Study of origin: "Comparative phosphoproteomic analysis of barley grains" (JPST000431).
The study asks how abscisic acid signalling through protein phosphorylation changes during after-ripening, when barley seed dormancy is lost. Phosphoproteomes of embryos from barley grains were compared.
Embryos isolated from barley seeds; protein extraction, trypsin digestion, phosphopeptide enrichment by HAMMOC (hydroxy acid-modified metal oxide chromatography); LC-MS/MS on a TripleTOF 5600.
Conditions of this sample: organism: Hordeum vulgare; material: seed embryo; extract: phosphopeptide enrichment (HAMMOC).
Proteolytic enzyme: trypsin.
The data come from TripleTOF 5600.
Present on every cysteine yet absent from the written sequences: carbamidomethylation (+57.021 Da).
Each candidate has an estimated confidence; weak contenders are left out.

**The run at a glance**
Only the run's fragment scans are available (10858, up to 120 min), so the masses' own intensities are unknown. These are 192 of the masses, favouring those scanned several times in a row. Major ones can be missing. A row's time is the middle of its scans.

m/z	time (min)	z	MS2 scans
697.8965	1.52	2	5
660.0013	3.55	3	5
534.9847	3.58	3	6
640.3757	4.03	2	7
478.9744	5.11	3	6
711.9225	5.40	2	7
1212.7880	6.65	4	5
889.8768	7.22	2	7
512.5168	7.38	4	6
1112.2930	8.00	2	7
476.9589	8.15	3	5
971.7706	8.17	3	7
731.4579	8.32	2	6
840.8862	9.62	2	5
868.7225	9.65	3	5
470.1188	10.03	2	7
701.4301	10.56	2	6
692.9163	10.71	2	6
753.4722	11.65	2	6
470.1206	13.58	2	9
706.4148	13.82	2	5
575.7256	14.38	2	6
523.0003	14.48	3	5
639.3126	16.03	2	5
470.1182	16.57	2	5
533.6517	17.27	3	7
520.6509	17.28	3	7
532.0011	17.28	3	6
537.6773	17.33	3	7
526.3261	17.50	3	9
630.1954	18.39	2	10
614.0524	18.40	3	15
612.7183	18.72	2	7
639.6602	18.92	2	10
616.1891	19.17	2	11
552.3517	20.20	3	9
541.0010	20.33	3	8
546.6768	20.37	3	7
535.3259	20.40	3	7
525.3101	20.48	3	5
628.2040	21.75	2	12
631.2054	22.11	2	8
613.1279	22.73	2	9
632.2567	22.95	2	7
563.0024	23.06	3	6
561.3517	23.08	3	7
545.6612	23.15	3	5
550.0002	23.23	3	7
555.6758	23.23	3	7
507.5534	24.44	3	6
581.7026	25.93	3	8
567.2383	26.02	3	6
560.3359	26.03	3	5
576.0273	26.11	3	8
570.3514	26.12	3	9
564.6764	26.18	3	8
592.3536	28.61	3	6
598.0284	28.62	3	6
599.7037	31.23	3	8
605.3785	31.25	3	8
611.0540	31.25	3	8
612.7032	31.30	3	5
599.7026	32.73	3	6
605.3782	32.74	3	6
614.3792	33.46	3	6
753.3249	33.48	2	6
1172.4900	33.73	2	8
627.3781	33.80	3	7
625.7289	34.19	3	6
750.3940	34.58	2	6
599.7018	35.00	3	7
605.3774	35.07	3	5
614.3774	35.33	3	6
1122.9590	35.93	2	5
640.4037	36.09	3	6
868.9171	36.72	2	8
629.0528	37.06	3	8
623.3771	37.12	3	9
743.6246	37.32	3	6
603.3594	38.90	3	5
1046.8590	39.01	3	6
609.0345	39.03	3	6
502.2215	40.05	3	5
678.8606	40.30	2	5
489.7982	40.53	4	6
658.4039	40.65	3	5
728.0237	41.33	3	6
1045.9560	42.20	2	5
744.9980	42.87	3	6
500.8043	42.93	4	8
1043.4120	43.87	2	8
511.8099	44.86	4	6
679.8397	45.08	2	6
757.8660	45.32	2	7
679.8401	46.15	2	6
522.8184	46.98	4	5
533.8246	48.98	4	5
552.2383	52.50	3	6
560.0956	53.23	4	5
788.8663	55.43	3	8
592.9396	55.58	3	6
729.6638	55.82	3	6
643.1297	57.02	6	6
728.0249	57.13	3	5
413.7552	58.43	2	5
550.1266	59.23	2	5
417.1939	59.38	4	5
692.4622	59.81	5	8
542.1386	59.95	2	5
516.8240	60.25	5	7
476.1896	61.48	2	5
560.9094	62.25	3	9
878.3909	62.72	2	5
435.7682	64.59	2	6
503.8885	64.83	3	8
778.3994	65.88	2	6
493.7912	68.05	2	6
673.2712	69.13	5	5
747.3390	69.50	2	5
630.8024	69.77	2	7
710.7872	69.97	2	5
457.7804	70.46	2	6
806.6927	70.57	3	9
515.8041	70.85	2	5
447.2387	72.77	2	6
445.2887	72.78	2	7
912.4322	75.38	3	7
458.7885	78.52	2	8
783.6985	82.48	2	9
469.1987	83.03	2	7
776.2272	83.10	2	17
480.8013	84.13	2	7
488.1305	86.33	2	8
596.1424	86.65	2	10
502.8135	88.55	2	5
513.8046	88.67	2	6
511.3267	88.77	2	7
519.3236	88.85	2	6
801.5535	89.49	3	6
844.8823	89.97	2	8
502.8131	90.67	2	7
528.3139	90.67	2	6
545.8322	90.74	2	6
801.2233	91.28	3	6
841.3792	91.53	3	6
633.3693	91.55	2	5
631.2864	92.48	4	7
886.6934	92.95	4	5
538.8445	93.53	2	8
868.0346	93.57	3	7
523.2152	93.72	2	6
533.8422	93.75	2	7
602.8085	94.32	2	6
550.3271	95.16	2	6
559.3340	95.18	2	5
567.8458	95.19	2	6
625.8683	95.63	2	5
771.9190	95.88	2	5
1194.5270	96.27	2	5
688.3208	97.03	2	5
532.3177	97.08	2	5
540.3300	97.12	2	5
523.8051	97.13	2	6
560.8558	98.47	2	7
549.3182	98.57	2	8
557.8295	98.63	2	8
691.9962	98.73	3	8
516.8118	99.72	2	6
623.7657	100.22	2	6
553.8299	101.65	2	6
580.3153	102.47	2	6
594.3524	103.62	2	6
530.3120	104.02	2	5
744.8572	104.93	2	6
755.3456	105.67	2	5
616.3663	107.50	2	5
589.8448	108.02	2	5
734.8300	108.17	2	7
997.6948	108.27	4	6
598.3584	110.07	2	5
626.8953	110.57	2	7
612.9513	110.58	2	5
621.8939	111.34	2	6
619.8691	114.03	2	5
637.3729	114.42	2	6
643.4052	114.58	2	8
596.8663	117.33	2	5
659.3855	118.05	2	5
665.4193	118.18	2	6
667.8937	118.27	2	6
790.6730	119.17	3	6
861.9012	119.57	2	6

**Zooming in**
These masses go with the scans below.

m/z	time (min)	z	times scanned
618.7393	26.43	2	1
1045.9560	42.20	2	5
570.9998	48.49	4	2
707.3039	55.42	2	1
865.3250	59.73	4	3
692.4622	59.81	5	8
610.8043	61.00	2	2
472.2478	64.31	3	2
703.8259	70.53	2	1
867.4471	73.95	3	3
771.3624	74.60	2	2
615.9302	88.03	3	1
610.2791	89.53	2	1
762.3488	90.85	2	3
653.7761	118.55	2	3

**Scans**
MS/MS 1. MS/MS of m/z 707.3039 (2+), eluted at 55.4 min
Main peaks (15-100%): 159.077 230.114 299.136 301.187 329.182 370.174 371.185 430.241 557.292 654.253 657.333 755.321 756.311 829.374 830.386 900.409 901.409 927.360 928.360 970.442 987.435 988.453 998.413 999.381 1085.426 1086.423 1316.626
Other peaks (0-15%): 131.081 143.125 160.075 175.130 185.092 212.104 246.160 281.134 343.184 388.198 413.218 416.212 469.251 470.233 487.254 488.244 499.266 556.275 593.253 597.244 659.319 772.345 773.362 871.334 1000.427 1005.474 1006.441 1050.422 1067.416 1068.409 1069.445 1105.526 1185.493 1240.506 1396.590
Ion assignments: a2 (131.081) | b2 (159.077) | int(PS) (185.092) | b3-H2O (212.104) | b3 (230.114) | y2 (246.160) | a4 (301.187) | b4 (329.182) | y4-NH3 (413.218) | b5 (416.212) | y4 (430.241) | b6 (487.254) | y5-H3PO4 (499.266) | y6-H3PO4 (556.275) | y5 (597.244) | y6 (654.253) | y7-H3PO4 (657.333) | y7 (755.321) | y8-H3PO4 (772.345) | y9-H3PO4 (829.374) | y10-H3PO4 (900.409) | y9 (927.360) | y11-H3PO4 (987.435) | y10 (998.413) | y11-H2O (1067.416) | y11-NH3 (1068.409) | y11 (1085.426)
Assignment: TGAVSAGDTGS(ph)PSAR
Certainty: high

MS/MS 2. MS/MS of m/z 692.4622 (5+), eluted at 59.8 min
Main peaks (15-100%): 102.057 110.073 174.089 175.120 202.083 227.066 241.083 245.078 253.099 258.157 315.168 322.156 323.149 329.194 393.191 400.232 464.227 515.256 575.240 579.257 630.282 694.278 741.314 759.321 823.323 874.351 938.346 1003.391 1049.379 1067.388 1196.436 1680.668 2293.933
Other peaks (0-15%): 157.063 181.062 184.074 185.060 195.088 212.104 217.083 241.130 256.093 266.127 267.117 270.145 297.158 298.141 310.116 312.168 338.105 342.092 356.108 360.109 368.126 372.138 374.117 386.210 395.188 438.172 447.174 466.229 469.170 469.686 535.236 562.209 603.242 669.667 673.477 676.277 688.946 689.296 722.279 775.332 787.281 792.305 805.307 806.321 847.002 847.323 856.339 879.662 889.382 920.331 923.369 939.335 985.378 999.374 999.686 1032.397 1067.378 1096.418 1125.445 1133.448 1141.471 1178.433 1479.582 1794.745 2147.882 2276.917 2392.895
Ion assignments: immonium H (110.073) | a2 (174.089) | y1 (175.120) | b2-H2O (184.074) | int(GH) (195.088) | b2 (202.083) | int(DT) (217.083) | int(ED-H2O) (227.066) | int(ED) (245.078) | y2-CH4SO (258.157) | int(AGH) (266.127) | b3-H2O (297.158) | b3-NH3 (298.141) | int(GHD) (310.116) | b3 (315.168) | y2 (322.156) | y3-CH4SO (329.194) | int(EED-H2O) (356.108) | int(EED) (374.117) | b4 (386.210) | y3 (393.191) | y4-CH4SO (400.232) | int(DHGQ) (438.172) | int(HGHD) (447.174) | y4 (464.227) | y8²⁺ (469.686) | y5-CH4SO (515.256) | y5 (579.257) | y6-CH4SO (630.282) | y6-H2O (676.277) | y6 (694.278) | y7-CH4SO (759.321) | y7-H2O (805.307) | y7 (823.323) | y8-CH4SO (874.351) | b9 (889.382) | y8-H2O (920.331) | y8 (938.346) | y9-CH4SO (1003.391) | y9-H2O (1049.379) | y9 (1067.388) | b11 (1141.471) | y10-H2O (1178.433) | y10 (1196.436) | b23-H3PO4 (2293.933)
Assignment: NSIAGHGHDHDHGQDTGGS(ph)NSTEEDEDDAAM(ox)R
Certainty: very low
Alternative assignments: NSIAGHGHDHDHGQDTGGSNS(ph)TEEDEDDAAM(ox)R [very low]; NSIAGHGHDHDHGQDT(ph)GGSNSTEEDEDDAAM(ox)R [very low]; NSIAGHGHDHDHGQDTGGSNST(ph)EEDEDDAAM(ox)R [very low]

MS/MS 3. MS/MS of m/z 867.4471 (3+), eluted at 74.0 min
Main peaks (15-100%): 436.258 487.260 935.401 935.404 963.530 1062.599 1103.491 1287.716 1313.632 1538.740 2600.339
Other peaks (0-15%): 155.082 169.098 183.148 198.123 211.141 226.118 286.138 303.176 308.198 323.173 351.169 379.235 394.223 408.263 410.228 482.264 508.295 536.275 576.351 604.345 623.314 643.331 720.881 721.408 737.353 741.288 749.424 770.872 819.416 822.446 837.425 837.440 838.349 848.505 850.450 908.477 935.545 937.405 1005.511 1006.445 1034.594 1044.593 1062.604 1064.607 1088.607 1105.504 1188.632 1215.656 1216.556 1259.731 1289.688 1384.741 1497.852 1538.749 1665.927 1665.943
Ion assignments: int(PG) (155.082) | int(AP) (169.098) | int(PGA) (226.118) | b3 (286.138) | y2 (303.176) | int(PLP) (308.198) | int(PGAP) (323.173) | int(APLP) (379.235) | int(PGAPL) (436.258) | b10²⁺ (482.264) | y4 (487.260) | b5 (536.275) | b6 (623.314) | y15-H3PO4²⁺ (720.881) | b8 (737.353) | y6 (741.288) | b16²⁺ (749.424) | y16²⁺ (819.416) | a9 (822.446) | y8-H3PO4 (837.425) | y7 (838.349) | b9 (850.450) | y8 (935.401) | b10 (963.530) | y10-H3PO4 (1005.511) | y9 (1006.445) | a11 (1034.594) | b11-H2O (1044.593) | b11 (1062.599) | y10 (1103.491) | y12-H3PO4 (1215.656) | y11 (1216.556) | b14 (1287.716) | y12 (1313.632) | b15 (1384.741) | b16 (1497.852) | y15 (1538.740) | b18 (1665.927) | parent (2600.339)
Assignment: VDALHSGGILVPGAPLPAPPSS(ph)PSQR
Certainty: medium
Alternative assignments: VDALHSGGILVPGAPLPAPPS(ph)SPSQR [very low]

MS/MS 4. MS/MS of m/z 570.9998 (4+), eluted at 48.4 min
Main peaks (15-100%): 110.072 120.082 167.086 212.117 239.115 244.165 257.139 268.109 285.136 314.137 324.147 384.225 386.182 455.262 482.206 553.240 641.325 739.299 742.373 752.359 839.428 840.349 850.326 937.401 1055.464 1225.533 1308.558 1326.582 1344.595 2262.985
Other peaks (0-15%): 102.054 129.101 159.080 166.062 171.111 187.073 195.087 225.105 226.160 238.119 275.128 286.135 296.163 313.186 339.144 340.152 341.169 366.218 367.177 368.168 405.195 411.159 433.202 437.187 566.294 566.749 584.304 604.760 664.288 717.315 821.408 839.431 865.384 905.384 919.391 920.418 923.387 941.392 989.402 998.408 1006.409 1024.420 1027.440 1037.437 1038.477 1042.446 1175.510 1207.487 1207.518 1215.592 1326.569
Ion assignments: immonium E (102.054) | immonium H (110.072) | immonium F (120.082) | y1-H2O (129.101) | int(GE) (187.073) | int(HG) (195.087) | int(HT) (239.115) | y2 (244.165) | a2 (257.139) | b2 (285.136) | y3-H3PO4 (313.186) | int(HSN) (339.144) | b3-H2O (368.168) | y4-H3PO4 (384.225) | b3 (386.182) | y3 (411.159) | y5-H3PO4 (455.262) | y4 (482.206) | y5 (553.240) | parent-NH3⁴⁺ (566.749) | y6-H3PO4 (584.304) | y12-H2O²⁺ (604.760) | y7-H3PO4 (641.325) | b12-NH3²⁺ (664.288) | b6 (717.315) | y7 (739.299) | y8-H3PO4 (742.373) | y9-H3PO4 (839.428) | y8 (840.349) | y9-H2O (919.391) | b8-H2O (923.387) | y9 (937.401) | b9-H2O (1037.437) | b9 (1055.464) | b11-H2O (1225.533) | b12-H2O (1326.569) | b12 (1344.595)
Assignment: FHTHGHHSNSTTPTGEAAS(ph)PK
Certainty: high

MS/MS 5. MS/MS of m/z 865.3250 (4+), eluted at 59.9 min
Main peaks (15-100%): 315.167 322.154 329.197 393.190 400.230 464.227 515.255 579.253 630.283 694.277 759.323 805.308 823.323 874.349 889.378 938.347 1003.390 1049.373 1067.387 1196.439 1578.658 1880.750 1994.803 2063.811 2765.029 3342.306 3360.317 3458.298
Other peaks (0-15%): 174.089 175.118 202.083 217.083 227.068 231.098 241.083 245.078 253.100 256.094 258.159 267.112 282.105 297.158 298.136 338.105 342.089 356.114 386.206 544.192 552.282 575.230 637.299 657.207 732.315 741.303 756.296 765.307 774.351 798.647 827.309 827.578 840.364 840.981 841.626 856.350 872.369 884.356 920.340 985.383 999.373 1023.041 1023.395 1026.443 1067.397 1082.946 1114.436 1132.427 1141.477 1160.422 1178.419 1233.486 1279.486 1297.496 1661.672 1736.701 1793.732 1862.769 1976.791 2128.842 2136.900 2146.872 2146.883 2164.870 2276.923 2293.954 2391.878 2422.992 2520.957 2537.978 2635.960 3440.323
Ion assignments: a2 (174.089) | y1 (175.118) | b2 (202.083) | int(DT) (217.083) | int(ED-H2O) (227.068) | int(TE) (231.098) | int(ED) (245.078) | b3-H2O (297.158) | b3-NH3 (298.136) | b3 (315.167) | y2 (322.154) | b4 (386.206) | y3 (393.190) | y4-CH4SO (400.230) | y4 (464.227) | y5-CH4SO (515.255) | y5 (579.253) | y6-CH4SO (630.283) | b7 (637.299) | y6 (694.277) | b14²⁺ (732.315) | y7-CH4SO (759.323) | b8 (774.351) | y7-H2O (805.308) | y7 (823.323) | b16²⁺ (840.364) | b24³⁺ (840.981) | b9-NH3 (872.369) | y8-CH4SO (874.349) | b9 (889.378) | y8-H2O (920.340) | y8 (938.347) | y9-CH4SO (1003.390) | b10 (1026.443) | y9-H2O (1049.373) | y9 (1067.397) | b22-H3PO4²⁺ (1082.946) | b11 (1141.477) | y10-H2O (1178.419) | y10 (1196.439) | y11-CH4SO (1233.486) | y11-H2O (1279.486) | y11 (1297.496) | b15 (1578.658) | b16-H2O (1661.672) | b17 (1736.701) | b18 (1793.732) | b19-H3PO4 (1862.769) | b20-H3PO4 (1976.791) | b21-H3PO4 (2063.811) | b22-H3PO4 (2164.870) | b23-H3PO4 (2293.954) | b23 (2391.878) | b24-H3PO4 (2422.992) | b24 (2520.957) | b25-H3PO4 (2537.978) | b25 (2635.960) | b26 (2765.029)
Assignment: NSIAGHGHDHDHGQDTGGS(ph)NSTEEDEDDAAM(ox)R
Certainty: low
Alternative assignments: NSIAGHGHDHDHGQDTGGSNS(ph)TEEDEDDAAM(ox)R [low]

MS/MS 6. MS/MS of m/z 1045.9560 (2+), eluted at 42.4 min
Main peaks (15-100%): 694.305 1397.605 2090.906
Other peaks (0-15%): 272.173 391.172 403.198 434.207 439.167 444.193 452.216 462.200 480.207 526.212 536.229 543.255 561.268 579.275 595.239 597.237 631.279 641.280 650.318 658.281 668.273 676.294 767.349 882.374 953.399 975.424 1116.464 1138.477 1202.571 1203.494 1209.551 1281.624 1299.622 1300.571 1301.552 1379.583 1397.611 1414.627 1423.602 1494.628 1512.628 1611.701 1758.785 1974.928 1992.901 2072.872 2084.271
Ion assignments: y2 (272.173) | y3 (439.167) | a5 (452.216) | b5-H2O (462.200) | b5 (480.207) | y4 (526.212) | b6-H2O (561.268) | b6 (579.275) | y5 (597.237) | y13-H3PO4²⁺ (650.318) | y6 (668.273) | b7-H2O (676.294) | b7 (694.305) | y7 (767.349) | y8 (882.374) | y9 (953.399) | b10 (975.424) | y10 (1116.464) | y12-H3PO4 (1202.571) | y11 (1203.494) | b12 (1209.551) | y13-H3PO4 (1299.622) | y12 (1300.571) | y13-H2O (1379.583) | y13 (1397.611) | y14-H2O (1494.628) | y14 (1512.628) | y15 (1611.701) | y16 (1758.785) | parent (2090.906)
Assignment: ASSSFVDPPSYADVAASS(ph)PR
Certainty: high

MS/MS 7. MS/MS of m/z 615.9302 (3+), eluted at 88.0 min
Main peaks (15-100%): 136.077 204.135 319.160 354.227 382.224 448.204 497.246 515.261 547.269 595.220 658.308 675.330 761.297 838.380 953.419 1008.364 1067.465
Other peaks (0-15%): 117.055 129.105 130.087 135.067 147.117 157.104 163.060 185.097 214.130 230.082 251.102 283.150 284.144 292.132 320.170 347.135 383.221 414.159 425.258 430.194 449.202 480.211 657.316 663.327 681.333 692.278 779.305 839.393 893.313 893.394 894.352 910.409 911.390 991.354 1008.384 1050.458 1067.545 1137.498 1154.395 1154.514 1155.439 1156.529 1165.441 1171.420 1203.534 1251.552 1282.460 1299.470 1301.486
Ion assignments: y1-NH3 (130.087) | immonium Y (136.077) | y2 (204.135) | b2 (214.130) | b3-H3PO4 (283.150) | y3 (319.160) | b4-H3PO4 (382.224) | int(DPSN) (414.159) | y4-H2O (430.194) | y4 (448.204) | b5-H3PO4 (497.246) | y5 (547.269) | b5 (595.220) | y6-H2O (657.316) | y6-NH3 (658.308) | y6 (675.330) | b7-H3PO4 (681.333) | b6 (692.278) | b7-H2O (761.297) | b7 (779.305) | y7 (838.380) | b9-H3PO4 (910.409) | y8 (953.419) | b9-NH3 (991.354) | b9 (1008.384) | y9-NH3 (1050.458) | y9 (1067.465) | b10-NH3 (1154.395) | y10 (1154.514) | b10 (1171.420) | y11 (1251.552) | b11-NH3 (1282.460)
Assignment: RGS(ph)VDPSNDYQVEDGK
Certainty: fairly high

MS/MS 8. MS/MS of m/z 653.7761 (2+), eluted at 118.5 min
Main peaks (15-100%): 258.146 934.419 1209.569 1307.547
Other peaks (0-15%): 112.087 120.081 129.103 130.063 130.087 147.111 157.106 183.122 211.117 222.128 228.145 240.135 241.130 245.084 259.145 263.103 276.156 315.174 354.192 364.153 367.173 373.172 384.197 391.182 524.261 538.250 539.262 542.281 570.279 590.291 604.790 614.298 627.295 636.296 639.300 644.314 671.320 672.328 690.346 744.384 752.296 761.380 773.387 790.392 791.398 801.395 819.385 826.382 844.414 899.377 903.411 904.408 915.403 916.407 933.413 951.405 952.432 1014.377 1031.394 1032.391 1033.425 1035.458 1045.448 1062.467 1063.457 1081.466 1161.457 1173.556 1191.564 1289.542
Ion assignments: immonium R-NH3 (112.087) | immonium F (120.081) | y1-H2O (129.103) | y1-NH3 (130.087) | y1 (147.111) | b2-NH3 (211.117) | b2 (228.145) | y2-H2O (258.146) | y2 (276.156) | b3 (315.174) | y3-H2O (373.172) | b4-H3PO4 (384.197) | y3 (391.182) | y4 (538.250) | b5-H3PO4 (570.279) | parent-H3PO4²⁺ (604.790) | y5 (639.300) | b6-H3PO4 (671.320) | b8-H3PO4 (933.413) | b8-NH3 (1014.377) | b8 (1031.394) | b9-H3PO4 (1062.467)
Assignment: RASS(ph)WTFDEK
Certainty: fairly high
Alternative assignments: RAS(ph)SWTFDEK [very low]

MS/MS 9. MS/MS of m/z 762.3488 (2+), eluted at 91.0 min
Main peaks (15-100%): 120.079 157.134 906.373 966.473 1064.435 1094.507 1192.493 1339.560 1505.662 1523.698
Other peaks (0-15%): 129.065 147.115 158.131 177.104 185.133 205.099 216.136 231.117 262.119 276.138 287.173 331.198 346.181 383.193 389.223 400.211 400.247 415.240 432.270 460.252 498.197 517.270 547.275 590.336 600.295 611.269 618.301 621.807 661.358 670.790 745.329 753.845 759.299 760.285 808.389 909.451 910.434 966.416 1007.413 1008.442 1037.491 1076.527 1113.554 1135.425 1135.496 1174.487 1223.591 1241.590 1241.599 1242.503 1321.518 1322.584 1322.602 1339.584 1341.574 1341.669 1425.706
Ion assignments: immonium F (120.079) | int(GA) (129.065) | y1 (147.115) | a2 (157.134) | y2-H2O (216.136) | int(FN) (262.119) | y3 (331.198) | b4 (389.223) | b5 (460.252) | y4 (498.197) | b6 (517.270) | parent-NH3²⁺ (753.845) | y6 (759.299) | y7-H3PO4 (808.389) | y7 (906.373) | y8-H3PO4 (909.451) | y9-H3PO4 (966.473) | y8 (1007.413) | y10-H3PO4 (1037.491) | y9 (1064.435) | y11-H3PO4 (1094.507) | y10 (1135.496) | y11-H2O (1174.487) | y11 (1192.493) | y12-H3PO4 (1241.599) | y12 (1339.584)
Assignment: AIFGAGTFNFS(ph)PSK
Certainty: fairly high

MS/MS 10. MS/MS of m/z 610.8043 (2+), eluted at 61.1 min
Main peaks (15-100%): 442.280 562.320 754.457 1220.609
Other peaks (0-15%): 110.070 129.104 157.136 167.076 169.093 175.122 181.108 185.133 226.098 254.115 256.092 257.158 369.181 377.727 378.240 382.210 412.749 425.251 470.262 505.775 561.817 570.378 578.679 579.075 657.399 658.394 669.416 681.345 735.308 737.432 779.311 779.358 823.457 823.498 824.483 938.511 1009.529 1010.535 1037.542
Ion assignments: a2 (157.136) | y2-NH3 (257.158) | b4-H3PO4 (369.181) | y7²⁺ (377.727) | y4-NH3 (425.251) | y4 (442.280) | parent-H3PO4²⁺ (561.817) | parent-H3PO4²⁺ 13C (562.320) | y5 (570.378) | y6 (657.399) | b7-H3PO4 (681.345) | y7-NH3 (737.432) | y7 (754.457) | y9-H3PO4 (938.511) | y10-H3PO4 (1009.529) | parent (1220.609)
Assignment: IADS(ph)PSKPAVR
Certainty: high

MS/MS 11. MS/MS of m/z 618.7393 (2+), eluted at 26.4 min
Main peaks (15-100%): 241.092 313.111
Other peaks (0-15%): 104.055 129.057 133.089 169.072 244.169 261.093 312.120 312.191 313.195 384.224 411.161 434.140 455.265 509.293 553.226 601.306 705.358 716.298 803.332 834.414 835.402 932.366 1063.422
Ion assignments: immonium M (104.055) | y2 (244.169) | y4-H3PO4 (384.224) | y3 (411.161) | b3 (434.140) | y5-H3PO4 (455.265) | y7-H3PO4 (705.358) | y6 (716.298) | y7 (803.332) | y8 (932.366) | y9 (1063.422)
Assignment: (ac)-MMESYAAS(ph)PK
Certainty: fairly high

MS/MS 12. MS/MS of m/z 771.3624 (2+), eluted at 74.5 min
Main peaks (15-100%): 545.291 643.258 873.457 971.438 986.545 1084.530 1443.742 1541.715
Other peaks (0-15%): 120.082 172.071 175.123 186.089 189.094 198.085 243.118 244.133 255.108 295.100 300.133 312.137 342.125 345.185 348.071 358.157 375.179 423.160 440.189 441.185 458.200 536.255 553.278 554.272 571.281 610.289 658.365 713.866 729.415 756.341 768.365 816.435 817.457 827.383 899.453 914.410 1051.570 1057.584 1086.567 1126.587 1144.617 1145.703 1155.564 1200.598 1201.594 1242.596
Ion assignments: b3 (172.071) | int(GQ) (186.089) | b4 (300.133) | y3-H3PO4 (375.179) | b6-H2O (440.189) | b6 (458.200) | y5-H3PO4 (545.291) | b7-H2O (553.278) | b7 (571.281) | b8-H2O (610.289) | y5 (643.258) | y6-H3PO4 (658.365) | y7-H3PO4 (729.415) | y6 (756.341) | b10-H2O (768.365) | y8-H3PO4 (816.435) | y7 (827.383) | y9-H3PO4 (873.457) | b11 (899.453) | y8 (914.410) | y9 (971.438) | y10-H3PO4 (986.545) | b13-H2O (1051.570) | y11-H3PO4 (1057.584) | y10 (1084.530) | y12-H3PO4 (1144.617) | y11 (1155.564) | b14 (1200.598) | y12 (1242.596) | parent (1541.715)
Assignment: GGGQSALGSALGLMS(ph)R
Certainty: high

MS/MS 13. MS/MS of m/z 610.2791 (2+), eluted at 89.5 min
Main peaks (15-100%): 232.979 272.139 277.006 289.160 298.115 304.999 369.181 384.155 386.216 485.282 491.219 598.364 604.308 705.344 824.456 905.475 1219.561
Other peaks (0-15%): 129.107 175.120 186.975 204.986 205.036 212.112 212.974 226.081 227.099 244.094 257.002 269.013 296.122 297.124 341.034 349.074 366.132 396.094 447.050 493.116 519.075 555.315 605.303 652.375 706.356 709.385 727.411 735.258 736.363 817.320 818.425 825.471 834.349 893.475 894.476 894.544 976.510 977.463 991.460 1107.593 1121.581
Ion assignments: y1 (175.120) | y2-NH3 (272.139) | y2 (289.160) | b3-H3PO4 (298.115) | y3 (386.216) | b3 (396.094) | y4 (485.282) | y5 (598.364) | y6-H2O (709.385) | y6 (727.411) | b6 (735.258) | b7-H3PO4 (736.363) | b7-NH3 (817.320) | y7 (824.456) | b7 (834.349) | y8-H3PO4 (893.475) | y8 (991.460)
Assignment: NNS(ph)PEIVPNR
Certainty: high

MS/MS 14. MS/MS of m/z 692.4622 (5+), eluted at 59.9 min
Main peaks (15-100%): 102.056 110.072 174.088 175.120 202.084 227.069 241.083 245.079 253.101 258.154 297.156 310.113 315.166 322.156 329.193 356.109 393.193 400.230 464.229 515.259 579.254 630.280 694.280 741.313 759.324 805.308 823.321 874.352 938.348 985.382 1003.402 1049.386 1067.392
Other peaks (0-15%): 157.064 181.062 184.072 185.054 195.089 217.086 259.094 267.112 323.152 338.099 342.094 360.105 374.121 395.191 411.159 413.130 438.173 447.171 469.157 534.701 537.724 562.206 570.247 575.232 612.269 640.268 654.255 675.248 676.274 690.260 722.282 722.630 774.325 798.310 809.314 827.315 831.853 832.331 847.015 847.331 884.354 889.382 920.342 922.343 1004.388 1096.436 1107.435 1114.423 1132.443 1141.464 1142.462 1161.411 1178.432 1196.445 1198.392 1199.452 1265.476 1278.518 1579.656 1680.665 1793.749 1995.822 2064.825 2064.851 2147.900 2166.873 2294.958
Ion assignments: immonium E (102.056) | immonium H (110.072) | a2 (174.088) | y1 (175.120) | b2-H2O (184.072) | b2-NH3 (185.054) | int(GH) (195.089) | b2 (202.084) | int(EE-H2O) (241.083) | int(ED) (245.079) | y2-CH4SO (258.154) | int(EE) (259.094) | b3-H2O (297.156) | int(GHD) (310.113) | b3 (315.166) | y2 (322.156) | y3-CH4SO (329.193) | int(DED-H2O) (342.094) | int(EED-H2O) (356.109) | int(DED) (360.105) | int(EED) (374.121) | y3 (393.193) | y4-CH4SO (400.230) | int(DHGQ) (438.173) | int(HGHD) (447.171) | y4 (464.229) | y5-CH4SO (515.259) | y5 (579.254) | y6-CH4SO (630.280) | b19³⁺ (654.255) | y6-H2O (676.274) | y6 (694.280) | y7-CH4SO (759.324) | y7-H2O (805.308) | y7 (823.321) | y8-CH4SO (874.352) | b9 (889.382) | y8-H2O (920.342) | b26³⁺ (922.343) | y8 (938.348) | y9-CH4SO (1003.402) | y9-H2O (1049.386) | y9 (1067.392) | y10-CH4SO (1132.443) | b11 (1141.464) | y10-H2O (1178.432) | y10 (1196.445) | b12 (1278.518) | b18 (1793.749)
Assignment: NSIAGHGHDHDHGQDTGGS(ph)NSTEEDEDDAAM(ox)R
Certainty: low
Alternative assignments: NSIAGHGHDHDHGQDTGGSNS(ph)TEEDEDDAAM(ox)R [very low]; NSIAGHGHDHDHGQDT(ph)GGSNSTEEDEDDAAM(ox)R [very low]; NSIAGHGHDHDHGQDTGGSNST(ph)EEDEDDAAM(ox)R [very low]

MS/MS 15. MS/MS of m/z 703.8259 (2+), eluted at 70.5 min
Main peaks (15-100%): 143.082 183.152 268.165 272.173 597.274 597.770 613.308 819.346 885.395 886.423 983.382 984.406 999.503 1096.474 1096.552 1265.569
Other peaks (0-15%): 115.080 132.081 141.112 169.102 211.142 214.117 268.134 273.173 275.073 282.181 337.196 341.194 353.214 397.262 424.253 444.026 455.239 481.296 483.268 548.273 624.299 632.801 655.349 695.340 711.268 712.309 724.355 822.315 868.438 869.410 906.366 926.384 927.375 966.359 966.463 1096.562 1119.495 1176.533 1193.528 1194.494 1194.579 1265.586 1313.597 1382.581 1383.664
Ion assignments: b2 (143.082) | b3 (214.117) | int(PLG) (268.165) | y2 (272.173) | int(APL) (282.181) | y3-H3PO4 (341.194) | b5 (424.253) | y4-H3PO4 (455.239) | y11-H3PO4²⁺ (548.273) | y11²⁺ (597.274) | y6-H3PO4 (613.308) | y7-NH3 (822.315) | y8 (926.384) | y9-NH3 (966.359) | y9 (983.382) | y10 (1096.474) | y11 (1193.528)
Assignment: AAAPLGSQGTNS(ph)PR
Certainty: high

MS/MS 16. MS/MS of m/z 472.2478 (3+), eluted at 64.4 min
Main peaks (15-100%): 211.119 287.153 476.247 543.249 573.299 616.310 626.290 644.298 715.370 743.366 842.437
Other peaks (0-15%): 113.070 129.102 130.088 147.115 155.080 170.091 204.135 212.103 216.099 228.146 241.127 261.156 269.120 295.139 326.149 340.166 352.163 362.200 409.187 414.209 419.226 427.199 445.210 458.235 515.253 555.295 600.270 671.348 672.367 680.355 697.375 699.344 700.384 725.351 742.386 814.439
Ion assignments: y1-H2O (129.102) | y1-NH3 (130.088) | y1 (147.115) | int(PG) (155.080) | b3-H2O²⁺ (170.091) | y2 (204.135) | b2-NH3 (211.119) | int(PGG) (212.103) | int(GGT) (216.099) | b2 (228.146) | y3 (261.156) | y7²⁺ (287.153) | b3-NH3 (340.166) | y4 (362.200) | b4 (414.209) | y5 (419.226) | y6-H2O (458.235) | y6 (476.247) | a5 (515.253) | b5 (543.249) | y7-H2O (555.295) | y7 (573.299) | b6-H2O (626.290) | b6 (644.298) | y8 (672.367) | a7 (715.370) | b7-H2O (725.351) | b7 (743.366) | a8 (814.439) | b8 (842.437)
Assignment: AREGETVVPGGTGGK
Certainty: high

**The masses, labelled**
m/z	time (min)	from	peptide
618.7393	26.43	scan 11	(ac)-MMESYAAS(ph)PK
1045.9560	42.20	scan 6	ASSSFVDPPSYADVAASS(ph)PR
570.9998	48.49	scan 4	FHTHGHHSNSTTPTGEAAS(ph)PK
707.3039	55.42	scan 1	TGAVSAGDTGS(ph)PSAR
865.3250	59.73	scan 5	NSIAGHGHDHDHGQDTGGS(ph)NSTEEDEDDAAM(ox)R (site uncertain)
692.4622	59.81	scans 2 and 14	NSIAGHGHDHDHGQDTGGS(ph)NSTEEDEDDAAM(ox)R (site uncertain)
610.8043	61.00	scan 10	IADS(ph)PSKPAVR
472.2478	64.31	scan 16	AREGETVVPGGTGGK
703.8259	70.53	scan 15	AAAPLGSQGTNS(ph)PR
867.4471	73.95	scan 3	VDALHSGGILVPGAPLPAPPSS(ph)PSQR (site uncertain)
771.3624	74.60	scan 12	GGGQSALGSALGLMS(ph)R
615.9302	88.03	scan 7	RGS(ph)VDPSNDYQVEDGK
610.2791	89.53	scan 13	NNS(ph)PEIVPNR
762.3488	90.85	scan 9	AIFGAGTFNFS(ph)PSK
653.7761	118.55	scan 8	RASS(ph)WTFDEK (site uncertain)